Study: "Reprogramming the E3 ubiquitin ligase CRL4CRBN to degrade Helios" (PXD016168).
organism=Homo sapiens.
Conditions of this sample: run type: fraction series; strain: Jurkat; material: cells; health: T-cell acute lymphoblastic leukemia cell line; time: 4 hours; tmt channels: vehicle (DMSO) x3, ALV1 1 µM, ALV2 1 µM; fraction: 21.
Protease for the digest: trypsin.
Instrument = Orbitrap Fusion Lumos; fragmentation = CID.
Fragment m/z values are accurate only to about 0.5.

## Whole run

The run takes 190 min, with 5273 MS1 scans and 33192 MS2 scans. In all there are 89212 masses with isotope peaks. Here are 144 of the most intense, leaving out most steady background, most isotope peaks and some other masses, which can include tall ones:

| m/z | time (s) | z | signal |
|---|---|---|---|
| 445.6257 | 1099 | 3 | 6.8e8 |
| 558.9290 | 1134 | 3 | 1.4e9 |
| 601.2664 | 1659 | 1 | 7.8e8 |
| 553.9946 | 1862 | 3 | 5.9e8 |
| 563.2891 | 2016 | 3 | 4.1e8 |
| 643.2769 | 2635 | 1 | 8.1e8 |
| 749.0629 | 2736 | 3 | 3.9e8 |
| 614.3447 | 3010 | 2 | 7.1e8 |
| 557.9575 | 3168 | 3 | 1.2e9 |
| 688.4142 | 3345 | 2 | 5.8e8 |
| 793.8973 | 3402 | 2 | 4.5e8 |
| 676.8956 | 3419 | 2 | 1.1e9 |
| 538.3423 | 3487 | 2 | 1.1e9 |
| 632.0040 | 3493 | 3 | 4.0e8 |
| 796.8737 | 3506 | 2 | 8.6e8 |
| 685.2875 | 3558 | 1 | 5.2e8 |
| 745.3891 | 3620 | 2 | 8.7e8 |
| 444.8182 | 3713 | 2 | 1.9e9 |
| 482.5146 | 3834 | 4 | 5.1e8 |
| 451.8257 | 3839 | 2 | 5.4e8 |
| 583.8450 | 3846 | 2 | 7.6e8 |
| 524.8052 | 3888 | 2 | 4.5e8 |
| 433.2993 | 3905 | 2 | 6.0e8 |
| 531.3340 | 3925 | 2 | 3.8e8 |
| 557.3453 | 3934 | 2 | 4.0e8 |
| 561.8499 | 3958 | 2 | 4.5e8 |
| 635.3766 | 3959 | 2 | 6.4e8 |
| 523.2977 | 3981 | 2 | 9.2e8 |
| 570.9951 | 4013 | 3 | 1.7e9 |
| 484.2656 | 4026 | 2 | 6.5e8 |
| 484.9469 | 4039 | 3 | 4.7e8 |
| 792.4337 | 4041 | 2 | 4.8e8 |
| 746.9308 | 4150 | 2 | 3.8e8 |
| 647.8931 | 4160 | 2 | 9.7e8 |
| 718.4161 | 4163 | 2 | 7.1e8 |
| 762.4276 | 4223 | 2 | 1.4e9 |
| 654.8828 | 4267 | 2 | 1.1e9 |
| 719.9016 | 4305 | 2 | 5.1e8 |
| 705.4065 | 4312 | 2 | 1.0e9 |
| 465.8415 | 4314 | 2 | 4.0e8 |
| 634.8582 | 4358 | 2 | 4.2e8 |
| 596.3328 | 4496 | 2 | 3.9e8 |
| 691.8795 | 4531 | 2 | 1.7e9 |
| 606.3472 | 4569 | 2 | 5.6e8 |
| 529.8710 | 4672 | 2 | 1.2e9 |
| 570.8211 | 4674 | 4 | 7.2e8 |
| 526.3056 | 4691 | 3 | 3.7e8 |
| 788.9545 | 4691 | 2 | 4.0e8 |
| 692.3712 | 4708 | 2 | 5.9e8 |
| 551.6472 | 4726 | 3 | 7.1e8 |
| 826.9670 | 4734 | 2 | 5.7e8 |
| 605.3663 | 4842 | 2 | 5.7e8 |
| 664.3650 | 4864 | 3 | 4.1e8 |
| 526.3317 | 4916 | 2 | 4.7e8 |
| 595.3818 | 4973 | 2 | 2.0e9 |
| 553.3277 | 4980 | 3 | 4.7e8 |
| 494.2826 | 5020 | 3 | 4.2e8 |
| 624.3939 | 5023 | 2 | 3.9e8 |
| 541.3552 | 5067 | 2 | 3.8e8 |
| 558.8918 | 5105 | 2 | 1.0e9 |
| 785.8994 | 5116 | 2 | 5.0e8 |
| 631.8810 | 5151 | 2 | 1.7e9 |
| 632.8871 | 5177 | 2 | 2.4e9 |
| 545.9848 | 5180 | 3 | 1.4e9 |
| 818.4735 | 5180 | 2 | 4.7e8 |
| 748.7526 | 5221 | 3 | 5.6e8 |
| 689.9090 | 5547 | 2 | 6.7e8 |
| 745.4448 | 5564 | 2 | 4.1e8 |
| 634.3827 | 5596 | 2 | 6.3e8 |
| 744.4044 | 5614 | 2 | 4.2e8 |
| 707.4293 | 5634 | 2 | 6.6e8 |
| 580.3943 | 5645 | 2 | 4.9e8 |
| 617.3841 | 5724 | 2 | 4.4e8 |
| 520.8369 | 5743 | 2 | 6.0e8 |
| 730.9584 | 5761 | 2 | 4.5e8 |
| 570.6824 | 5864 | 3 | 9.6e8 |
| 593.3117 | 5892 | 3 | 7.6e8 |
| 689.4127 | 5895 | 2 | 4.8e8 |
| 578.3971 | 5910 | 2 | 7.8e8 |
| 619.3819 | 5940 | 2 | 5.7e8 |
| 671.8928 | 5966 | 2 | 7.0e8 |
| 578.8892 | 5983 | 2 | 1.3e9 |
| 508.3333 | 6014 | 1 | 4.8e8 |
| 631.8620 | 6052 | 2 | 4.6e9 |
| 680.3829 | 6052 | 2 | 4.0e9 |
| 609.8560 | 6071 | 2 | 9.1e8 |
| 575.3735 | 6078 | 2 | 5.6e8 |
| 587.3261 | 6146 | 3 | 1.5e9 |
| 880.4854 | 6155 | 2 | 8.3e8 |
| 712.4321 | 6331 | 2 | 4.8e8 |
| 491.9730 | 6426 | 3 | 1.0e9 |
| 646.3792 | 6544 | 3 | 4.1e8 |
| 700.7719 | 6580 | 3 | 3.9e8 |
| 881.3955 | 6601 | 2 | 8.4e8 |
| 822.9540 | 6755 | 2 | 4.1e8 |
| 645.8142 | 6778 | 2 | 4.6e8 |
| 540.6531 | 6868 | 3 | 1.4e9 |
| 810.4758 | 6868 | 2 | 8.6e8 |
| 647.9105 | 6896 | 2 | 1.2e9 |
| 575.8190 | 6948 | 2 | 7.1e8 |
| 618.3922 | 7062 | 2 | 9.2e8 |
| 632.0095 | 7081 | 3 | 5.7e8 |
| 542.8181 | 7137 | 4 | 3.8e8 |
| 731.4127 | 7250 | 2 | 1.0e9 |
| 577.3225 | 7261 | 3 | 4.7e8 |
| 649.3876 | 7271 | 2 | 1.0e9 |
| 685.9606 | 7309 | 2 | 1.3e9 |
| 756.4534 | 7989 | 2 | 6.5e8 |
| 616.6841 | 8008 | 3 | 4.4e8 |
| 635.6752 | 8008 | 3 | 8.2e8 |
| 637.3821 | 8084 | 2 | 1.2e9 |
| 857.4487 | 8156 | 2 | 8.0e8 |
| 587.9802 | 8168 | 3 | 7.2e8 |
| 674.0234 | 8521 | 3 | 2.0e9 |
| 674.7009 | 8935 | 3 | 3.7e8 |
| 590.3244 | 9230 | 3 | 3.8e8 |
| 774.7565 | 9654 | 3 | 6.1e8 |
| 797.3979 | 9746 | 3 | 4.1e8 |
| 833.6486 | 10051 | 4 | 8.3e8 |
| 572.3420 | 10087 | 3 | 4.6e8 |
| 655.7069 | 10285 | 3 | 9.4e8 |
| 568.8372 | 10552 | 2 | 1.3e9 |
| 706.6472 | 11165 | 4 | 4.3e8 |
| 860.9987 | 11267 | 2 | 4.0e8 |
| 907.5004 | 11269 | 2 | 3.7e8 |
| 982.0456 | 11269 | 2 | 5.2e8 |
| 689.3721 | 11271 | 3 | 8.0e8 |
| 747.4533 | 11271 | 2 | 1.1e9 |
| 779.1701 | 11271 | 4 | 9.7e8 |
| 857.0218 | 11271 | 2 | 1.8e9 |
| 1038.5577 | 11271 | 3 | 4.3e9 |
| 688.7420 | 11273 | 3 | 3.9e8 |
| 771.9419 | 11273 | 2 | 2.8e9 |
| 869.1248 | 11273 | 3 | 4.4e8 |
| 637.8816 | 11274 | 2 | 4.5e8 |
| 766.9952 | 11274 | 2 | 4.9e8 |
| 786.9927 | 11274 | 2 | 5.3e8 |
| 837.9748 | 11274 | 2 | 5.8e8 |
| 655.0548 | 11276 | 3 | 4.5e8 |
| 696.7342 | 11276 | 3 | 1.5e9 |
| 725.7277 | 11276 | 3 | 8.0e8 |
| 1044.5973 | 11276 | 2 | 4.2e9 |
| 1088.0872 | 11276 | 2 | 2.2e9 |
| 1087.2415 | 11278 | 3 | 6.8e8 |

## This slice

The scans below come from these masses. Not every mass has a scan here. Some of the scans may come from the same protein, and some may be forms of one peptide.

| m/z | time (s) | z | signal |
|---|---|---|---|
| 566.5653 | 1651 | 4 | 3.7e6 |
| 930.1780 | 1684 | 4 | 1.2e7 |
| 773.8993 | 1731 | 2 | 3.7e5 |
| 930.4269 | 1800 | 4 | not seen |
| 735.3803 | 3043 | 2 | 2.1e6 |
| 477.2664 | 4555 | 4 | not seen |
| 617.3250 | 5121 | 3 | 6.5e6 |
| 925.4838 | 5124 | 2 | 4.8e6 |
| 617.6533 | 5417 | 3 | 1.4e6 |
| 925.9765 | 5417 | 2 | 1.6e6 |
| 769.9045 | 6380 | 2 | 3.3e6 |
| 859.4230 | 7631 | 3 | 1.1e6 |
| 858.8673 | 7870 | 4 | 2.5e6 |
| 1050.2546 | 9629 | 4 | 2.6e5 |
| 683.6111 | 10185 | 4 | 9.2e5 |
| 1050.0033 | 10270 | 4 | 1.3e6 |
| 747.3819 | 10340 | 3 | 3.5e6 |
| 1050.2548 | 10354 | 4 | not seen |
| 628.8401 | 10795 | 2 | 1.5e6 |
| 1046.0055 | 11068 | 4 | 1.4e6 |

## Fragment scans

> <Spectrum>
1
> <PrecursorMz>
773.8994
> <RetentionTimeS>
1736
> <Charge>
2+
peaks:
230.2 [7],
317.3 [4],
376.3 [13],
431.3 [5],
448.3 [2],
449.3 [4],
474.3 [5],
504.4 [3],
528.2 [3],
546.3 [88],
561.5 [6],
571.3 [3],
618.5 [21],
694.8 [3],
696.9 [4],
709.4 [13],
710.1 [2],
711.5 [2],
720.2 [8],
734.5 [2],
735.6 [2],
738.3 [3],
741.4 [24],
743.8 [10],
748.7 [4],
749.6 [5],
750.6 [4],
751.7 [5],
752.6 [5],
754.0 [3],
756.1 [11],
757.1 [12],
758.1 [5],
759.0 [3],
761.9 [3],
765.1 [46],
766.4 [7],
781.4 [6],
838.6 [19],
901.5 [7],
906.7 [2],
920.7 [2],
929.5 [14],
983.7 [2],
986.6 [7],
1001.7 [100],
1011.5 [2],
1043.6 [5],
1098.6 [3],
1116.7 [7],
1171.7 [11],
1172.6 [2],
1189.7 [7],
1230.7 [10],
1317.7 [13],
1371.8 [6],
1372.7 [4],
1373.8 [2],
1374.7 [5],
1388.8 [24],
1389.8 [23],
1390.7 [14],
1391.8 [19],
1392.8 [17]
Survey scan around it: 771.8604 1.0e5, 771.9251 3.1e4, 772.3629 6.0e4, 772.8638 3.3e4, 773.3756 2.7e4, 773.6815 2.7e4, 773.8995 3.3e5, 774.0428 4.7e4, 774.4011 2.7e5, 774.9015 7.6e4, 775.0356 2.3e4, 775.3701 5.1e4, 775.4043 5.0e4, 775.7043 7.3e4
Marked peaks: [(376.3, "y1"), (504.4, "y2"), (561.5, "y3"), (618.5, "y4"), (781.4, "y5"), (838.6, "y6"), (1001.7, "y7"), (1116.7, "y8"), (1230.7, "y9"), (317.3, "b1"), (431.3, "b2"), (546.3, "b3"), (709.4, "b4"), (929.5, "b6"), (986.6, "b7"), (1043.6, "b8"), (1171.7, "b9"), (983.7, "y7-H2O"), (1098.6, "y8-H2O"), (901.5, "a6"), (765.1, "precursor-H2O^2+"), (1172.6, "b9 isotope")]
Candidates:
- [TMT6plex]-SNDYGYGGQK[TMT6plex] (almost certain, 99%)

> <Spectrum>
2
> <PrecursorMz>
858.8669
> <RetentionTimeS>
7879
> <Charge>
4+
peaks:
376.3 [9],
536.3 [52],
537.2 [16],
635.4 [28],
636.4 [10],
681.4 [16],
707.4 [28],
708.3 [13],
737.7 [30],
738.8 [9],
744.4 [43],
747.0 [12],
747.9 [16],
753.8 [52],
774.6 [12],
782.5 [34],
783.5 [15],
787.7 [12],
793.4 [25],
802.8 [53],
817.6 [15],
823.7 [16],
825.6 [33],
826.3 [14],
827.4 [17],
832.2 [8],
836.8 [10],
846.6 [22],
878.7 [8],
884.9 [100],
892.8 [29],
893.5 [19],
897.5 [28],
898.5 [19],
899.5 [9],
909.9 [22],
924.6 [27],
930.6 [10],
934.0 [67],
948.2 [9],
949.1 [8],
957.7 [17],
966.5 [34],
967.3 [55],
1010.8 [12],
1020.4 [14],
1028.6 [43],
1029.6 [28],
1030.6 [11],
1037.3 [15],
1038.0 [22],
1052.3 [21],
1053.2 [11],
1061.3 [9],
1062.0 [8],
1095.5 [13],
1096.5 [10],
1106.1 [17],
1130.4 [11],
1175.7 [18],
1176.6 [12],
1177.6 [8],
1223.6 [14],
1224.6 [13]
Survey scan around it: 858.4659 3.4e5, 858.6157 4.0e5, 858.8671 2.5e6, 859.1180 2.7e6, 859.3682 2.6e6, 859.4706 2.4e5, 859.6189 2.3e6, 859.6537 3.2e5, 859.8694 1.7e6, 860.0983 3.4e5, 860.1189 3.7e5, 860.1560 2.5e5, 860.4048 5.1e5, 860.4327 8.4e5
Marked peaks: [(376.3, "y1"), (536.3, "y2"), (635.4, "y3"), (782.5, "y4"), (897.5, "y5"), (1028.6, "y6"), (1175.7, "y7"), (892.8, "y12^2+"), (1037.3, "y14^2+"), (737.7, "y15^3+"), (707.4, "b4"), (1095.5, "b8"), (1223.6, "b9"), (825.6, "b12^2+"), (930.6, "b14^2+"), (1061.3, "b16^2+"), (753.8, "b17^3+"), (802.8, "b18^3+"), (966.5, "b7 or b22^3+"), (537.2, "y2 isotope"), (636.4, "y3 isotope"), (708.3, "b4 isotope"), (783.5, "y4 isotope"), (898.5, "y5 isotope"), (1029.6, "y6 isotope"), (1096.5, "b8 isotope"), (1176.6, "y7 isotope"), (1224.6, "b9 isotope")]
Candidates:
- [TMT6plex]-DC[Carbamidomethyl]SDGSDEQHC[Carbamidomethyl]EPLC[Carbamidomethyl]THFMDFVC[Carbamidomethyl]K[TMT6plex] (almost certain, 99%)

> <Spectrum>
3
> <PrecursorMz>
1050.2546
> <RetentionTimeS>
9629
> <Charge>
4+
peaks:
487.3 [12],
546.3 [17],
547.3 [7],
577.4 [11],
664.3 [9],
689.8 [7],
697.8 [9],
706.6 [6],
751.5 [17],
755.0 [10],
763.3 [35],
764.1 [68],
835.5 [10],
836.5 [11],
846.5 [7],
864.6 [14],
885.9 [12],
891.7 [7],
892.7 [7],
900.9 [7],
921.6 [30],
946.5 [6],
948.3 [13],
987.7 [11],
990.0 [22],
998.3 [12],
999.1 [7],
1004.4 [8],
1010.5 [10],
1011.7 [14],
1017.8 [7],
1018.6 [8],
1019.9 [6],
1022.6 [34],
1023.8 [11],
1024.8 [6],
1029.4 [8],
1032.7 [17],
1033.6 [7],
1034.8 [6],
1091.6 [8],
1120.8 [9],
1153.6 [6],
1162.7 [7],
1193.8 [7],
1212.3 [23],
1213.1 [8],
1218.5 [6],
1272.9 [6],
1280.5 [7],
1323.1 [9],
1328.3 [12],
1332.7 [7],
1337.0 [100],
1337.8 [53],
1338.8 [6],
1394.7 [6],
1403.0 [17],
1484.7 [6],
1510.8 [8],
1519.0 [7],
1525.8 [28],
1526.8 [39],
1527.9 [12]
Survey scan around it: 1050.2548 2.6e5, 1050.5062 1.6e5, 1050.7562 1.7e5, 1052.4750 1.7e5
Marked peaks: [(546.3, "y4"), (835.5, "y7"), (1091.6, "y9"), (1162.7, "y10"), (1337.0, "y25^2+"), (487.3, "b3"), (1394.7, "b12"), (1525.8, "b13"), (763.3, "b13^2+"), (990.0, "b17^2+"), (1120.8, "b20^2+"), (946.5, "y8-NH3"), (547.3, "y4 isotope")]
Candidates:
- [TMT6plex]-VSAPPGTNAQQNMPPQMM[Oxidation]GGPIQASAEVAQQGTMWQGR picked at isotope +1 (about even, 40%)
- [TMT6plex]-VSAPPGTNAQQNMPPQM[Oxidation]MGGPIQASAEVAQQGTMWQGR picked at isotope +1 (less likely, 20%)

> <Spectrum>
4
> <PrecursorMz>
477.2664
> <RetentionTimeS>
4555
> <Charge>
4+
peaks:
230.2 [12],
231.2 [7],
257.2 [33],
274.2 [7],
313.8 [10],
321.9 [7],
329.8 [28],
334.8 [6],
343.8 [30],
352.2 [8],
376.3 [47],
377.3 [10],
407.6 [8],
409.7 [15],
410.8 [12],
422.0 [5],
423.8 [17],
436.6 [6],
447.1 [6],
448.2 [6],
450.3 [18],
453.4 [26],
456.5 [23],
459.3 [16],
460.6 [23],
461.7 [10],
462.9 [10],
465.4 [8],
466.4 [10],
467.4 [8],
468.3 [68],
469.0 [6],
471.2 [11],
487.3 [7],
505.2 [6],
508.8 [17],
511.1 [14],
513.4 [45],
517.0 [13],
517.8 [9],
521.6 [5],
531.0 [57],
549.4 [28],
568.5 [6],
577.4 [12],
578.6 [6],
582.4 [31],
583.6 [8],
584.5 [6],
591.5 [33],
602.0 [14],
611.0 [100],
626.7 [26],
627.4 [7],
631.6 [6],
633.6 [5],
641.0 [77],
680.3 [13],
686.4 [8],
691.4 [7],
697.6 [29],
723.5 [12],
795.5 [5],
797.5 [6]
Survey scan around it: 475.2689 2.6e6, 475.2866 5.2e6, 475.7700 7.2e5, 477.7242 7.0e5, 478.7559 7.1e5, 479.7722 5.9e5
Marked peaks: [(376.3, "y1"), (513.4, "y2"), (257.2, "y2^2+"), (313.8, "y3^2+"), (531.0, "y7^2+"), (611.0, "y8^2+"), (448.2, "b2"), (549.4, "b3"), (686.4, "b4"), (343.8, "b4^2+"), (423.8, "b5^2+"), (591.5, "b8^2+"), (641.0, "b9^2+"), (697.6, "b10^2+"), (508.8, "b7-H2O^2+"), (582.4, "b8-H2O^2+"), (377.3, "y1 isotope")]
Candidates:
- [TMT6plex]-AFTHC[Carbamidomethyl]STFVLHK[TMT6plex] (almost certain, 99%)

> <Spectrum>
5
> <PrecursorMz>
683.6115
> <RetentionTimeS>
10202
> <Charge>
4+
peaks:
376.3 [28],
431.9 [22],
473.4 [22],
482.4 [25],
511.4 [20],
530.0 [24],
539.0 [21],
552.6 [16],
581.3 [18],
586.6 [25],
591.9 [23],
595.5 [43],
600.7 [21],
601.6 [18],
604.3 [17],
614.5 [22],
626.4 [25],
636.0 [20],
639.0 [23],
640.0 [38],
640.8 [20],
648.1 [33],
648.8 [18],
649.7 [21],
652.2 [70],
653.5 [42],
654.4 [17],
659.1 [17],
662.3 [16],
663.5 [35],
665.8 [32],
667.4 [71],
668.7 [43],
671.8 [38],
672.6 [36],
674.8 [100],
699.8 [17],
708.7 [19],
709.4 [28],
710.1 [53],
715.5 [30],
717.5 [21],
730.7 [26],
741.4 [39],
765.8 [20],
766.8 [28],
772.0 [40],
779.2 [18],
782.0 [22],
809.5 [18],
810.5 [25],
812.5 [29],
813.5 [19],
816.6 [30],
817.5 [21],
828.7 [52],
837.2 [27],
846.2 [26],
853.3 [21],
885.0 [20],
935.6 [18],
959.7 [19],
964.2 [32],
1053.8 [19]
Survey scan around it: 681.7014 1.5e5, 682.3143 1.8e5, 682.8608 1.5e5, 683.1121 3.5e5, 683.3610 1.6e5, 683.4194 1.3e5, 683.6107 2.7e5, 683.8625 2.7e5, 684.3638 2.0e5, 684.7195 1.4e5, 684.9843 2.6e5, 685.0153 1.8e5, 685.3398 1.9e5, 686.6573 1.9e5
Marked peaks: [(626.4, "y4"), (741.4, "y5"), (812.5, "y6"), (715.5, "y12^2+"), (772.0, "y13^2+"), (828.7, "y14^2+"), (885.0, "y15^2+"), (964.2, "y17^2+"), (431.9, "b6^2+"), (482.4, "b7^2+"), (539.0, "b8^2+"), (595.5, "b9^2+"), (652.2, "b10^2+"), (717.5, "b11^2+"), (782.0, "b12^2+"), (810.5, "b13^2+"), (846.2, "b14^2+"), (1053.8, "b18^2+"), (935.6, "y16^2+ or a7"), (813.5, "y6 isotope")]
Candidates:
- [TMT6plex]-IPLDHGTLLIMEGATQADWQHR (almost certain, 99%)

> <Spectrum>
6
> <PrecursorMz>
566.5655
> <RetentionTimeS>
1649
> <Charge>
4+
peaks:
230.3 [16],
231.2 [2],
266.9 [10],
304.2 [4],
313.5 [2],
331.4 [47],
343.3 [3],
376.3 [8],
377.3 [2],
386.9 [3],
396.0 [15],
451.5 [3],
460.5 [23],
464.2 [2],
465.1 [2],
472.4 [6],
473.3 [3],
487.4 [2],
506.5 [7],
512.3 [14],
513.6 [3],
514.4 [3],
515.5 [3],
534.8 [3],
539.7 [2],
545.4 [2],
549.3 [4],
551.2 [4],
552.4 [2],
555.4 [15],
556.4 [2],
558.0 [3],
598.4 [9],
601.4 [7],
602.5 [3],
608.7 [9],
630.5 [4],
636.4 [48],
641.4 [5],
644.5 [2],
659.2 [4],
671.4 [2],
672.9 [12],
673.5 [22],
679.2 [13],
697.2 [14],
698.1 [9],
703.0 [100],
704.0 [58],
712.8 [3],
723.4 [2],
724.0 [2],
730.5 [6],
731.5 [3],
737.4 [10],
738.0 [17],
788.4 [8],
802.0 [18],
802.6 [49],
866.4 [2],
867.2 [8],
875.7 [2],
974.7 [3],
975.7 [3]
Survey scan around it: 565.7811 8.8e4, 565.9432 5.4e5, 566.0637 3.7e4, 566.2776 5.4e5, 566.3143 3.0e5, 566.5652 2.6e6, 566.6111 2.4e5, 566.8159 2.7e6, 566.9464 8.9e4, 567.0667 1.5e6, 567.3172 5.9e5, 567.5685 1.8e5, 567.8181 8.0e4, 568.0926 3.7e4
Marked peaks: [(376.3, "y1"), (266.9, "y2^2+"), (331.4, "y3^2+"), (396.0, "y4^2+"), (460.5, "y5^2+"), (703.0, "y7^2+"), (512.3, "y8^3+"), (555.4, "y9^3+"), (598.4, "y10^3+"), (343.3, "b1"), (472.4, "b2"), (601.4, "b3"), (730.5, "b4"), (608.7, "b6^2+"), (672.9, "b7^2+"), (737.4, "b8^2+"), (802.0, "b9^2+"), (866.4, "b10^2+"), (377.3, "y1 isotope"), (602.5, "b3 isotope"), (731.5, "b4 isotope")]
Candidates:
- [TMT6plex]-LEEEQK[TMT6plex]EEEERK[TMT6plex] (almost certain, 99%)

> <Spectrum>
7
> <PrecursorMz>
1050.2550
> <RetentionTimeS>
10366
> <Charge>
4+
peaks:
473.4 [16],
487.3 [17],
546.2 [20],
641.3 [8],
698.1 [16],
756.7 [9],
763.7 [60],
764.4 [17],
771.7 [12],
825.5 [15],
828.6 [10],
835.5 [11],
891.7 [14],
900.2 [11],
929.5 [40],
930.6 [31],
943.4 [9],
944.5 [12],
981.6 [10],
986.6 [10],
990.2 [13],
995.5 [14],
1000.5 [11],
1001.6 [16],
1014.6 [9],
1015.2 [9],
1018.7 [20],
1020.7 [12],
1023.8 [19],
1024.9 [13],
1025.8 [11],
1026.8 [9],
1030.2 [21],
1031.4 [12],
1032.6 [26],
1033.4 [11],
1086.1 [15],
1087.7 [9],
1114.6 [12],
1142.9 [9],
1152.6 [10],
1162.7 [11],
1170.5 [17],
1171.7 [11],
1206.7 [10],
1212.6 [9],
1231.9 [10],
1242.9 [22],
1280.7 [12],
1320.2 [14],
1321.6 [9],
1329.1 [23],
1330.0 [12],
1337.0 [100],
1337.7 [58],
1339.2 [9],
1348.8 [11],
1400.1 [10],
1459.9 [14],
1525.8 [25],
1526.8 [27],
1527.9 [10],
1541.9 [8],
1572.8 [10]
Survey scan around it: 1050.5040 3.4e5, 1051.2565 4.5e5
Marked peaks: [(546.2, "y4"), (835.5, "y7"), (1162.7, "y10"), (1337.0, "y25^2+"), (487.3, "b3"), (1152.6, "b10"), (1280.7, "b11"), (1525.8, "b13"), (763.7, "b13^2+"), (1526.8, "b13 isotope")]
Candidates:
- [TMT6plex]-VSAPPGTNAQQNMPPQMM[Oxidation]GGPIQASAEVAQQGTMWQGR picked at isotope +1 (less likely, 35%)
- [TMT6plex]-VSAPPGTNAQQNMPPQM[Oxidation]MGGPIQASAEVAQQGTMWQGR picked at isotope +1 (less likely, 15%)

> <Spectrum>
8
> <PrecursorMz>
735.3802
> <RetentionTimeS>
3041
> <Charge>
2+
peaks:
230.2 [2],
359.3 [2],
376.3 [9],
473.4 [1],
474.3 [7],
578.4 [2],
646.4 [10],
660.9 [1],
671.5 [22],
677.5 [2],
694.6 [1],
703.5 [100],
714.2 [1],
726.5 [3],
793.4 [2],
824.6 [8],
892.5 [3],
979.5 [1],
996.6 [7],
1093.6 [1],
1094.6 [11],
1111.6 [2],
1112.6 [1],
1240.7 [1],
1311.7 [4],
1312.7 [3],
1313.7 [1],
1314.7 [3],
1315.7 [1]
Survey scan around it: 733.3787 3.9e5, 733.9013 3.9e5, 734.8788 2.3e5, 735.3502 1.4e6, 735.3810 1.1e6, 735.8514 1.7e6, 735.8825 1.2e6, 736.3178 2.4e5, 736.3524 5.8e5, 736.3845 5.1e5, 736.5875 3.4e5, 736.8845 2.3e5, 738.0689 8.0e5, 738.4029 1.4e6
Marked peaks: [(376.3, "y1"), (578.4, "y3"), (824.6, "y5"), (996.6, "y7"), (646.4, "b4"), (892.5, "b6"), (1094.6, "b8"), (1093.6, "y8-H2O"), (726.5, "precursor-H2O^2+")]
Candidates:
- [TMT6plex]-EDGDFVSDK[TMT6plex] (almost certain, 99%)

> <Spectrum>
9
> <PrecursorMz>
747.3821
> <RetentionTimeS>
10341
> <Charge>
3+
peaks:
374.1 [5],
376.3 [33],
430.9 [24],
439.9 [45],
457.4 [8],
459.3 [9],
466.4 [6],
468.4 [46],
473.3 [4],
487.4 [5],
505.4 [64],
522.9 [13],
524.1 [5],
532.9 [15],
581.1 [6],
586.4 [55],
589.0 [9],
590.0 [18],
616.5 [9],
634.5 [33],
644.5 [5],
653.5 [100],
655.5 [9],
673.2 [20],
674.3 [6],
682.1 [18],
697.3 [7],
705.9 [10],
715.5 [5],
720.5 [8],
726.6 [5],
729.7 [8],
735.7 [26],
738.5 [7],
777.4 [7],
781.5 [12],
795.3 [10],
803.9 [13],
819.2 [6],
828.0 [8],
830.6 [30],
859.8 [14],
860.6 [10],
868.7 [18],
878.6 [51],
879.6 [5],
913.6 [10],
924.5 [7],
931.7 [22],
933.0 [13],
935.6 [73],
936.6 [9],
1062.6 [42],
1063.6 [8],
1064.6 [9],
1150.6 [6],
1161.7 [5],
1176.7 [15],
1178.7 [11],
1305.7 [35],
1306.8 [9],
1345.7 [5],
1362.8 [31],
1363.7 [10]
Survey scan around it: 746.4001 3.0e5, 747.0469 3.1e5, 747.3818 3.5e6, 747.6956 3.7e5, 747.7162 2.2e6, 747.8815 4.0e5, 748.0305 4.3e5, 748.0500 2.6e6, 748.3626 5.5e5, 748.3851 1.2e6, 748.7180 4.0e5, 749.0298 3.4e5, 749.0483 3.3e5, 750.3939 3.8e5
Marked peaks: [(376.3, "y1"), (505.4, "y2"), (634.5, "y3"), (781.5, "y4"), (878.6, "y5"), (439.9, "y5^2+"), (935.6, "y6"), (468.4, "y6^2+"), (1064.6, "y7"), (532.9, "y7^2+"), (1178.7, "y8"), (590.0, "y8^2+"), (705.9, "y10^2+"), (828.0, "y12^2+"), (473.3, "b2"), (586.4, "b3"), (830.6, "b5"), (931.7, "b6"), (466.4, "b6^2+"), (1062.6, "b7"), (1176.7, "b8"), (589.0, "b8^2+"), (1305.7, "b9"), (653.5, "b9^2+"), (1362.8, "b10"), (682.1, "b10^2+"), (803.9, "b12^2+"), (868.7, "b13^2+"), (487.4, "y2-H2O"), (616.5, "y3-H2O"), (860.6, "y5-H2O"), (1161.7, "y8-NH3"), (819.2, "y12-H2O^2+"), (913.6, "b6-H2O"), (522.9, "b7-H2O^2+"), (644.5, "b9-H2O^2+"), (1345.7, "b10-NH3"), (655.5, "y9^2+ or a4"), (879.6, "y5 isotope"), (936.6, "y6 isotope"), (1063.6, "b7 isotope"), (1306.8, "b9 isotope"), (1363.7, "b10 isotope")]
Candidates:
- [TMT6plex]-ENLPFTMNEGPFEEK[TMT6plex] (almost certain, 99%)

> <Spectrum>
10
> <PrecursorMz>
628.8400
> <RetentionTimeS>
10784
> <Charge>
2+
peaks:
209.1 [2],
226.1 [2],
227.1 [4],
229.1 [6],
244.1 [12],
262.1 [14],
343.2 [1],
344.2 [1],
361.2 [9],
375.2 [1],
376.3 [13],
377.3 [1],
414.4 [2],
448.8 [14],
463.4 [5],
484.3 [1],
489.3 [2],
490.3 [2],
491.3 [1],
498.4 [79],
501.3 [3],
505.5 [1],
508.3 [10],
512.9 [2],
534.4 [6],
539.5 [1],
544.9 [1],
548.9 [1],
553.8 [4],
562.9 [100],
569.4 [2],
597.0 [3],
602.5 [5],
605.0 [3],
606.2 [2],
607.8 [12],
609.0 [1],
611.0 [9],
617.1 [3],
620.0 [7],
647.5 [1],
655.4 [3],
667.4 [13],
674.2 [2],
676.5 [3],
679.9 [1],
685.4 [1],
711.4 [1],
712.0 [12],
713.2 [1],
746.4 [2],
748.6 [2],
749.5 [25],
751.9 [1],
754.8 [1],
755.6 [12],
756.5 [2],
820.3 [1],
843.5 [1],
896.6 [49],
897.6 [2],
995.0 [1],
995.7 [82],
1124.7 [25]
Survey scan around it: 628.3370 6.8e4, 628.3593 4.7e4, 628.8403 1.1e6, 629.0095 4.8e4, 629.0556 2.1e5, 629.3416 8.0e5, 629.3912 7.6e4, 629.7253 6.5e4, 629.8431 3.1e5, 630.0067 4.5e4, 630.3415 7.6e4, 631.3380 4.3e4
Marked peaks: [(262.1, "y2"), (361.2, "y3"), (508.3, "y4"), (655.4, "y5"), (414.4, "b2"), (501.3, "b3"), (602.5, "b4"), (749.5, "b5"), (896.6, "b6"), (995.7, "b7"), (1124.7, "b8"), (244.1, "y2-H2O"), (620.0, "precursor-H2O^2+"), (897.6, "b6 isotope")]
Candidates:
- [TMT6plex]-ALSTFFVEN (almost certain, 99%)

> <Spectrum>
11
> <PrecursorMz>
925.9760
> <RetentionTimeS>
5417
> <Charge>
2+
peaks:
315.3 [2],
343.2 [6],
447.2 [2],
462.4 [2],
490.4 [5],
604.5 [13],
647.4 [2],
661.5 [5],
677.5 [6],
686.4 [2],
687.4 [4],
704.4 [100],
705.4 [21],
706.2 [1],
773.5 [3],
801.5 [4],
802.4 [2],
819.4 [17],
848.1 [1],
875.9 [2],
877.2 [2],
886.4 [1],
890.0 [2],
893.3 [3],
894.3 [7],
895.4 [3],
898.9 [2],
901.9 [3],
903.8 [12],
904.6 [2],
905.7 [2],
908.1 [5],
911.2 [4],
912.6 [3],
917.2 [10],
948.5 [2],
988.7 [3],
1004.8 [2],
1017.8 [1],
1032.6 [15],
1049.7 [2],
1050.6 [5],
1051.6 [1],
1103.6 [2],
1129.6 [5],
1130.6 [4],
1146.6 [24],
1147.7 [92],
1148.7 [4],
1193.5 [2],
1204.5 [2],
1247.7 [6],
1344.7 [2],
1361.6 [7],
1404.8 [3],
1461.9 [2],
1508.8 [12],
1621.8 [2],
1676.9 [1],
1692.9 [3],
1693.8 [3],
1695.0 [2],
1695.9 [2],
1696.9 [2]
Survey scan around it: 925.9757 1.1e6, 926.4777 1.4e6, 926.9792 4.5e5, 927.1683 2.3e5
Marked peaks: [(647.4, "y6"), (704.4, "y7"), (819.4, "y8"), (1049.7, "y10"), (1146.6, "y11"), (1247.7, "y12"), (1361.6, "y13"), (1508.8, "y14"), (343.2, "b1"), (490.4, "b2"), (604.5, "b3"), (705.4, "b4"), (903.8, "b6"), (1032.6, "b7"), (1147.7, "b8"), (1204.5, "b9"), (1404.8, "b11"), (1676.9, "b14"), (686.4, "y7-H2O"), (801.5, "y8-H2O"), (315.3, "a1"), (462.4, "a2"), (677.5, "a4"), (917.2, "precursor-H2O^2+"), (904.6, "b6 isotope"), (1148.7, "b8 isotope")]
Candidates:
- [TMT6plex]-LFNTPTEN[Deamidated]GSLGQSR (almost certain, 99%)

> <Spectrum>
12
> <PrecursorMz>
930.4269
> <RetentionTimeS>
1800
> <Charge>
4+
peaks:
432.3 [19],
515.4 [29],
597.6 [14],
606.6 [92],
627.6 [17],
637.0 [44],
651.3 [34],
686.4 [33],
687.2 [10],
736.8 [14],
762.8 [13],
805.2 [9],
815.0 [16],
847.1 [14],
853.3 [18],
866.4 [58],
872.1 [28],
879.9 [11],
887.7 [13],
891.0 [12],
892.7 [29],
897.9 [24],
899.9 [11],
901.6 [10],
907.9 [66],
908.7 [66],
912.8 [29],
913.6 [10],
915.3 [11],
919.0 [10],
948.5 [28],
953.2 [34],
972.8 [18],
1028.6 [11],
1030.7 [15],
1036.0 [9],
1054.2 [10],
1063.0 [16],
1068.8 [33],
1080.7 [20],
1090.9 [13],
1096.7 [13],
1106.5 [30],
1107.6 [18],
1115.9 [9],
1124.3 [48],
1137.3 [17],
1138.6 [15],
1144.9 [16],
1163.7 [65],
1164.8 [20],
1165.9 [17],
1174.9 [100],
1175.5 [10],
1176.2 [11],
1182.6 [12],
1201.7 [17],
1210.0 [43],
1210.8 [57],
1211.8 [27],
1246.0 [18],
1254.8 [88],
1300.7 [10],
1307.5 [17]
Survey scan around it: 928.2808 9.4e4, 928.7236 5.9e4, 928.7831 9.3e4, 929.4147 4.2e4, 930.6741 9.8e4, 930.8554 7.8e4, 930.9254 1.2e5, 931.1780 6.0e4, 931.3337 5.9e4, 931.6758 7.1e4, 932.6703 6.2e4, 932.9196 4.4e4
Marked peaks: [(515.4, "y4"), (1211.8, "y10"), (606.6, "y10^2+"), (907.9, "y16^2+"), (972.8, "y17^2+"), (1210.0, "y22^2+"), (432.3, "b2"), (948.5, "b8"), (1106.5, "b10"), (1163.7, "b11"), (1300.7, "b12"), (686.4, "b13^2+"), (1068.8, "b30^3+"), (1107.6, "b10 isotope"), (1164.8, "b11 isotope")]
Candidates:
- [TMT6plex]-SDTATGGESAGHATSSQEPSGC[Carbamidomethyl]SDQRPAEDLNIR picked at isotope +1 (about even, 60%)
- [TMT6plex]-SDTATGGESAGHATSSQ[Deamidated]EPSGC[Carbamidomethyl]SDQRPAEDLNIR (less likely, 20%)

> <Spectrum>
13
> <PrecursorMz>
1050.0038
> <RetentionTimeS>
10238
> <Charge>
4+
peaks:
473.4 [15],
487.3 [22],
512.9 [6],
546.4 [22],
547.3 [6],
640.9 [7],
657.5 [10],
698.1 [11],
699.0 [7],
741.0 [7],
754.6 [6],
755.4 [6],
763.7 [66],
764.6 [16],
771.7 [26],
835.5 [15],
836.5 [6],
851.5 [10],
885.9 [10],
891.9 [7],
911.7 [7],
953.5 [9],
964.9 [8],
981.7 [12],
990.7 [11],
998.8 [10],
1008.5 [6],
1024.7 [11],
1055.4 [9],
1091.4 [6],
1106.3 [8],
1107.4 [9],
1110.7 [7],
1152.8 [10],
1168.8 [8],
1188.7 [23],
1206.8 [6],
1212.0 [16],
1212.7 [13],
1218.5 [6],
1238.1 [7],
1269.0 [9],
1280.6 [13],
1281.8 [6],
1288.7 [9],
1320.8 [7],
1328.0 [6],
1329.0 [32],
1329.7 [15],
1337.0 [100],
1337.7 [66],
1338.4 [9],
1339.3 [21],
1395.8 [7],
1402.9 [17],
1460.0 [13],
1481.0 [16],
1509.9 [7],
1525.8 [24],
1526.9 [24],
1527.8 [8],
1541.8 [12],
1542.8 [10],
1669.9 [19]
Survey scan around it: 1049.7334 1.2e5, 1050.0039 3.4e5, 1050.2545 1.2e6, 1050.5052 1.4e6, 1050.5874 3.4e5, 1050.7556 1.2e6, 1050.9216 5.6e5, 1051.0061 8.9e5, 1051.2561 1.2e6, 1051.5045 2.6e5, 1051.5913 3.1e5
Marked peaks: [(546.4, "y4"), (851.5, "y7"), (1107.4, "y9"), (1337.0, "y25^2+"), (487.3, "b3"), (953.5, "b8"), (1024.7, "b9"), (512.9, "b9^2+"), (1152.8, "b10"), (1280.6, "b11"), (640.9, "b11^2+"), (698.1, "b12^2+"), (1525.8, "b13"), (763.7, "b13^2+"), (547.3, "y4 isotope"), (1526.9, "b13 isotope")]
Candidates:
- [TMT6plex]-VSAPPGTNAQQNMPPQMMGGPIQASAEVAQQGTM[Oxidation]WQGR (less likely, 35%)
- [TMT6plex]-VSAPPGTNAQQNMPPQM[Oxidation]MGGPIQASAEVAQQGTMWQGR (less likely, 10%)
- [TMT6plex]-VSAPPGTNAQQNMPPQMM[Oxidation]GGPIQASAEVAQQGTMWQGR (less likely, 10%)

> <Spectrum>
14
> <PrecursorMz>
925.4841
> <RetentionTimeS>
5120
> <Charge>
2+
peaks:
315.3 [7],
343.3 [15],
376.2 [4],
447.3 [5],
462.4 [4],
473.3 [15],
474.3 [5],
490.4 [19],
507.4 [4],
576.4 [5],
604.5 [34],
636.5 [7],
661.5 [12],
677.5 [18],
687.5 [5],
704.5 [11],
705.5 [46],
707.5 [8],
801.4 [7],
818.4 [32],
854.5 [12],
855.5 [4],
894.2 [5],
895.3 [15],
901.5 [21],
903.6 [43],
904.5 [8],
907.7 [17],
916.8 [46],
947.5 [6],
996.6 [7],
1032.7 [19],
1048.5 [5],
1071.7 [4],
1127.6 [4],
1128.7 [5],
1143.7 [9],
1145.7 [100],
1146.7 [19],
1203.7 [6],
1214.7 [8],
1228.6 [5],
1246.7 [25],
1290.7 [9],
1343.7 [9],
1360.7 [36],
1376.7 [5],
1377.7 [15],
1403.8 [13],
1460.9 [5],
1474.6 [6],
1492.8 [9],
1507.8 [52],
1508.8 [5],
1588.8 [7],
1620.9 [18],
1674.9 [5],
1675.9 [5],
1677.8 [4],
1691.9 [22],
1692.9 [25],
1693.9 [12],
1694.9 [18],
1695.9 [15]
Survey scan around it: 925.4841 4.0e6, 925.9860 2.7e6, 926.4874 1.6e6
Relative to scan 11, the neutral mass is about 0.98 Da lighter. Shared peaks include scan 11's b1, b2, b3, b4, b6, b7 and y7.
Marked peaks: [(447.3, "y4"), (704.5, "y7"), (818.4, "y8"), (947.5, "y9"), (1048.5, "y10"), (1145.7, "y11"), (1246.7, "y12"), (1360.7, "y13"), (1507.8, "y14"), (343.3, "b1"), (490.4, "b2"), (604.5, "b3"), (705.5, "b4"), (903.6, "b6"), (1032.7, "b7"), (1146.7, "b8"), (1203.7, "b9"), (1290.7, "b10"), (1403.8, "b11"), (1460.9, "b12"), (1588.8, "b13"), (1675.9, "b14"), (801.4, "y8-NH3"), (1127.6, "y11-H2O"), (1228.6, "y12-H2O"), (1343.7, "y13-NH3"), (315.3, "a1"), (462.4, "a2"), (576.4, "a3"), (677.5, "a4"), (916.8, "precursor-H2O^2+"), (904.5, "b6 isotope"), (1508.8, "y14 isotope")]
Candidates:
- [TMT6plex]-LFNTPTENGSLGQSR (almost certain, 99%)

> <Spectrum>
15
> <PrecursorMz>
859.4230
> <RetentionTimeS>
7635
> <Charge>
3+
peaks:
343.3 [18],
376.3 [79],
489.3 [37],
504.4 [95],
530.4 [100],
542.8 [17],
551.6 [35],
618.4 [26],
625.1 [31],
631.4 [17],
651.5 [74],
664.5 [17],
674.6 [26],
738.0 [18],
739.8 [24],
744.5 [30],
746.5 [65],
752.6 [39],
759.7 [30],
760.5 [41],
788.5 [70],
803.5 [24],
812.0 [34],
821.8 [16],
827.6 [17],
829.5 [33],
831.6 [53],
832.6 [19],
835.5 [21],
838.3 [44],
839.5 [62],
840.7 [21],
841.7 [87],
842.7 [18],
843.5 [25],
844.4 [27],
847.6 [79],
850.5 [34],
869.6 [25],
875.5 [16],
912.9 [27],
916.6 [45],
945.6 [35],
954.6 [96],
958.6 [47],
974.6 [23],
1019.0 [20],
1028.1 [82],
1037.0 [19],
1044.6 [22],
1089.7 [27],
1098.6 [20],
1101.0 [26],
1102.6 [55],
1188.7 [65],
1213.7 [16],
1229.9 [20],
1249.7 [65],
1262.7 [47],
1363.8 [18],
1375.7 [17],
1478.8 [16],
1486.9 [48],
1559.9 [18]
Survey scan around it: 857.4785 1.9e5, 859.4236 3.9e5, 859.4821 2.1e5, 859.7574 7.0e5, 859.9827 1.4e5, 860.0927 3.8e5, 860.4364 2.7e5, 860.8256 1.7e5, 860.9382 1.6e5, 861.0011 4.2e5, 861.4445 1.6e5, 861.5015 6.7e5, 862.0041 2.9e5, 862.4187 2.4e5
Marked peaks: [(376.3, "y1"), (504.4, "y2"), (651.5, "y3"), (752.6, "y4"), (839.5, "y5"), (954.6, "y6"), (1098.6, "y8"), (1213.7, "y9"), (664.5, "y10^2+"), (738.0, "y11^2+"), (618.4, "b4"), (788.5, "b6"), (916.6, "b7"), (1102.6, "b9"), (1249.7, "b10"), (1363.8, "b11"), (1478.8, "b12"), (739.8, "b12^2+"), (812.0, "b14^2+"), (869.6, "b15^2+"), (912.9, "b16^2+"), (1037.0, "b18^2+"), (1101.0, "b19^2+"), (759.7, "b13-H2O^2+"), (1028.1, "b18-H2O^2+")]
Candidates:
- [TMT6plex]-SN[Deamidated]SVGIQDAFNDGSDSTFQK[TMT6plex] (highly likely, 85%)
- [TMT6plex]-SNSVGIQ[Deamidated]DAFNDGSDSTFQK[TMT6plex] (less likely, 5%)

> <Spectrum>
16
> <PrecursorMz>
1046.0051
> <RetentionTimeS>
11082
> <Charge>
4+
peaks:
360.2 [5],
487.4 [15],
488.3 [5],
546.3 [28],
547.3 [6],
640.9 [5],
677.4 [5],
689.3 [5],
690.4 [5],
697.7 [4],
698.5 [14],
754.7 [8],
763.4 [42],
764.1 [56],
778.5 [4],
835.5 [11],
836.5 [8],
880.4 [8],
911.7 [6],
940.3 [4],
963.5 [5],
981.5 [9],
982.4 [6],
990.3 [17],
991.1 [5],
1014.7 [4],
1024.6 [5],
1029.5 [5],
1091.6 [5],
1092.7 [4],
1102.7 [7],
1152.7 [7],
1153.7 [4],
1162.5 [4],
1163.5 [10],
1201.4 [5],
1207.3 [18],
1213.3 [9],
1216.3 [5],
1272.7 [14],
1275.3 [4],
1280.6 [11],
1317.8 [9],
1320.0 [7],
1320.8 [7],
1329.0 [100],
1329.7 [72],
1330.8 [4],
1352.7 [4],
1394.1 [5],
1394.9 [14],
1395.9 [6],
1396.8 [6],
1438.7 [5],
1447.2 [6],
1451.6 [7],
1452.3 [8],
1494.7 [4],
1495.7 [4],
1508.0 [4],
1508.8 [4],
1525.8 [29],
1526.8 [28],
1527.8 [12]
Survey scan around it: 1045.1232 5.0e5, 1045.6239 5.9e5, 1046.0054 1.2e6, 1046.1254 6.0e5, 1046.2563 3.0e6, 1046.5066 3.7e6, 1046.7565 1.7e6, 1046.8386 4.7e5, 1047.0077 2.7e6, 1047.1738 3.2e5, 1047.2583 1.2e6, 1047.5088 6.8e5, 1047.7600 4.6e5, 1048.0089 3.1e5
Marked peaks: [(360.2, "y3"), (546.3, "y4"), (677.4, "y5"), (778.5, "y6"), (835.5, "y7"), (963.5, "y8"), (1091.6, "y9"), (1162.5, "y10"), (1329.0, "y25^2+"), (487.4, "b3"), (1024.6, "b9"), (1152.7, "b10"), (1394.9, "b12"), (1525.8, "b13"), (763.4, "b13^2+"), (990.3, "b17^2+"), (1508.8, "b13-NH3"), (1272.7, "b23-H2O^2+"), (1280.6, "y24^2+ or b11"), (488.3, "b3 isotope"), (547.3, "y4 isotope"), (1092.7, "y9 isotope"), (1153.7, "b10 isotope"), (1395.9, "b12 isotope"), (1526.8, "b13 isotope")]
Candidates:
- [TMT6plex]-VSAPPGTNAQQNMPPQMMGGPIQASAEVAQQGTMWQGR (highly likely, 90%)

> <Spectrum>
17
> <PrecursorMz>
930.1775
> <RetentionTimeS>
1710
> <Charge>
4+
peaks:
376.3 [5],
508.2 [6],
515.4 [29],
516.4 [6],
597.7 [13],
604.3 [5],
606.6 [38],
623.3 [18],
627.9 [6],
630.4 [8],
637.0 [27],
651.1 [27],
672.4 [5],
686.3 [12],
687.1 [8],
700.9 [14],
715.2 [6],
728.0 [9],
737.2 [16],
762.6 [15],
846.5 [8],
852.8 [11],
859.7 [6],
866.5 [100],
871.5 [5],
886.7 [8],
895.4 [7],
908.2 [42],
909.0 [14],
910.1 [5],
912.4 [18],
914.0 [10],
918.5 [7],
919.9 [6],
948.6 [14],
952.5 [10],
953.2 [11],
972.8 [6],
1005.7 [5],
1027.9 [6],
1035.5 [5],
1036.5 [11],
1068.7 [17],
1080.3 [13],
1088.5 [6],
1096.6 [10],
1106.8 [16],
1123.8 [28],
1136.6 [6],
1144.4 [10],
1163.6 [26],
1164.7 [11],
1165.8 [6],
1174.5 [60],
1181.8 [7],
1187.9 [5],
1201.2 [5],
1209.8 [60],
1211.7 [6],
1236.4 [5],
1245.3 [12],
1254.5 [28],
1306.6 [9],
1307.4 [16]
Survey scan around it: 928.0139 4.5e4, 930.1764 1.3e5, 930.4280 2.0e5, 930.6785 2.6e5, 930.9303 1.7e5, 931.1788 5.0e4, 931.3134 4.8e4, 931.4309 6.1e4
Marked peaks: [(515.4, "y4"), (630.4, "y5"), (1211.7, "y10"), (606.6, "y10^2+"), (859.7, "y15^2+"), (908.2, "y16^2+"), (972.8, "y17^2+"), (1080.3, "y19^2+"), (1123.8, "y20^2+"), (1174.5, "y21^2+"), (1209.8, "y22^2+"), (852.8, "y23^3+"), (1306.6, "y24^2+"), (895.4, "y25^3+"), (1096.6, "y32^3+"), (604.3, "b4"), (762.6, "b6"), (948.6, "b8"), (1035.5, "b9"), (1106.8, "b10"), (1163.6, "b11"), (651.1, "b12^2+"), (737.2, "b14^2+"), (952.5, "b18^2+"), (1254.5, "b24^2+"), (1068.7, "b30^3+"), (1245.3, "b24-H2O^2+"), (1144.4, "b22-H2O^2+ or b32^3+"), (516.4, "y4 isotope"), (1164.7, "b11 isotope")]
Candidates:
- [TMT6plex]-SDTATGGESAGHATSSQEPSGC[Carbamidomethyl]SDQRPAEDLNIR (almost certain, 99%)

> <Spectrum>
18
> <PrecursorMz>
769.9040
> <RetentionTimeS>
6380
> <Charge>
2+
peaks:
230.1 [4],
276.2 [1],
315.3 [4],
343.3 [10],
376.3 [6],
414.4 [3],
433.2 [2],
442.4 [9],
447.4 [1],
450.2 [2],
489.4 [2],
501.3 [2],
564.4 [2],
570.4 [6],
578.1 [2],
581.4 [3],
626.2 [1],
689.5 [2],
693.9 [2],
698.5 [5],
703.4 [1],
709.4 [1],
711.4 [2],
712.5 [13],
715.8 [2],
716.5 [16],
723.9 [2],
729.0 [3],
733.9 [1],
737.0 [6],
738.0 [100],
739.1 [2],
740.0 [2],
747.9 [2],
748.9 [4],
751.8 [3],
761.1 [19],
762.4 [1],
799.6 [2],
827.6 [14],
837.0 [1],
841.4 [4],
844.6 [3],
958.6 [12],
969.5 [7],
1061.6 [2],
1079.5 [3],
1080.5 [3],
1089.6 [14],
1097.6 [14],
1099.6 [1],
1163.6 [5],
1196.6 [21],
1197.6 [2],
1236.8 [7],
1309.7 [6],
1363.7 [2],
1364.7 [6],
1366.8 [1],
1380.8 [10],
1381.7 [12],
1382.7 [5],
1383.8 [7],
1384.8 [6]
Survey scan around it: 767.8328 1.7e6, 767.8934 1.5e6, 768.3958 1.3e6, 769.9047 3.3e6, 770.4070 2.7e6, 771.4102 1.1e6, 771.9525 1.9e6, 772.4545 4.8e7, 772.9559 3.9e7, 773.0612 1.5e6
Marked peaks: [(581.4, "y4"), (712.5, "y5"), (841.4, "y6"), (969.5, "y7"), (1097.6, "y8"), (1196.6, "y9"), (343.3, "b1"), (442.4, "b2"), (570.4, "b3"), (698.5, "b4"), (827.6, "b5"), (958.6, "b6"), (1089.6, "b7"), (1236.8, "b8"), (1364.7, "b9"), (1079.5, "y8-H2O"), (315.3, "a1"), (414.4, "a2"), (761.1, "precursor-H2O^2+"), (1197.6, "y9 isotope")]
Candidates:
- [TMT6plex]-LVQQEMMFQR (almost certain, 99%)

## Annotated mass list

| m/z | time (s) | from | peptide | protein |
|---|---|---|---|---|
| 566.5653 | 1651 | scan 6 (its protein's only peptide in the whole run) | [TMT6plex]-LEEEQK[TMT6plex]EEEERK[TMT6plex] | DDRGK1 (rests on one peptide) |
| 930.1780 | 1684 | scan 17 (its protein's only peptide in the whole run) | [TMT6plex]-SDTATGGESAGHATSSQEPSGC[Carbamidomethyl]SDQRPAEDLNIR | UBXN4 (rests on one peptide) |
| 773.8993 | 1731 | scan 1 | [TMT6plex]-SNDYGYGGQK[TMT6plex] | FUBP1 |
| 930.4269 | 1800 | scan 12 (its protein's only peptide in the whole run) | [TMT6plex]-SDTATGGESAGHATSSQEPSGC[Carbamidomethyl]SDQRPAEDLNIR picked at isotope +1 (uncertain) | UBXN4, if the peptide is right (rests on one peptide) |
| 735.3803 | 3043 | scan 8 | [TMT6plex]-EDGDFVSDK[TMT6plex] | ZBED4 |
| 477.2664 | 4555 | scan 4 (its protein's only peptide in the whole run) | [TMT6plex]-AFTHC[Carbamidomethyl]STFVLHK[TMT6plex] | ZNF543 (rests on one peptide) |
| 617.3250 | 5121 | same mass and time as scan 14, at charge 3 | [TMT6plex]-LFNTPTENGSLGQSR | ZBED4 |
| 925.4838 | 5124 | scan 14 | [TMT6plex]-LFNTPTENGSLGQSR | ZBED4 |
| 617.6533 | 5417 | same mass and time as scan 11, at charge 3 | [TMT6plex]-LFNTPTEN[Deamidated]GSLGQSR | ZBED4 |
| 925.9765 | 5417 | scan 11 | [TMT6plex]-LFNTPTEN[Deamidated]GSLGQSR | ZBED4 |
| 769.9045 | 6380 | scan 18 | [TMT6plex]-LVQQEMMFQR | CNTRL |
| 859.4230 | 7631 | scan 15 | [TMT6plex]-SN[Deamidated]SVGIQDAFNDGSDSTFQK[TMT6plex] (site uncertain) | ARID1A |
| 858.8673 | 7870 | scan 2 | [TMT6plex]-DC[Carbamidomethyl]SDGSDEQHC[Carbamidomethyl]EPLC[Carbamidomethyl]THFMDFVC[Carbamidomethyl]K[TMT6plex] | SORL1 |
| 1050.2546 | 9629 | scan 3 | [TMT6plex]-VSAPPGTNAQQNMPPQMM[Oxidation]GGPIQASAEVAQQGTMWQGR picked at isotope +1 (only a guess) | ARID1A, if the peptide is right |
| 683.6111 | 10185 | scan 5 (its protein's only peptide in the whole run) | [TMT6plex]-IPLDHGTLLIMEGATQADWQHR | ALKBH3 (rests on one peptide) |
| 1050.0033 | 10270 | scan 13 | [TMT6plex]-VSAPPGTNAQQNMPPQMMGGPIQASAEVAQQGTM[Oxidation]WQGR (only a guess) | ARID1A, if the peptide is right |
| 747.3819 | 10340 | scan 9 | [TMT6plex]-ENLPFTMNEGPFEEK[TMT6plex] | CNTRL |
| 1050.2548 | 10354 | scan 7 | [TMT6plex]-VSAPPGTNAQQNMPPQMM[Oxidation]GGPIQASAEVAQQGTMWQGR picked at isotope +1 (only a guess) | ARID1A, if the peptide is right |
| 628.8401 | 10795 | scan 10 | [TMT6plex]-ALSTFFVEN | COG6 |
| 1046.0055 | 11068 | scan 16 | [TMT6plex]-VSAPPGTNAQQNMPPQMMGGPIQASAEVAQQGTMWQGR | ARID1A |

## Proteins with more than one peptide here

- Scans 8, 11 and 14: 2 peptides of Zinc finger BED domain-containing protein 4 (ZBED4, O75132). These scans cover residues 11-19 and 1134-1148 of its 1171 residues.
- Scans 9 and 18: 2 peptides of Centriolin (CNTRL, Q7Z7A1). These scans cover residues 1943-1952 and 2205-2219 of its 2325 residues.
- Scans 15 and 16: 2 peptides of AT-rich interactive domain-containing protein 1A (ARID1A, O14497). These scans cover residues 1182-1201 and 1464-1501 of its 2285 residues. Scans 3, 7 and 13 may belong here too.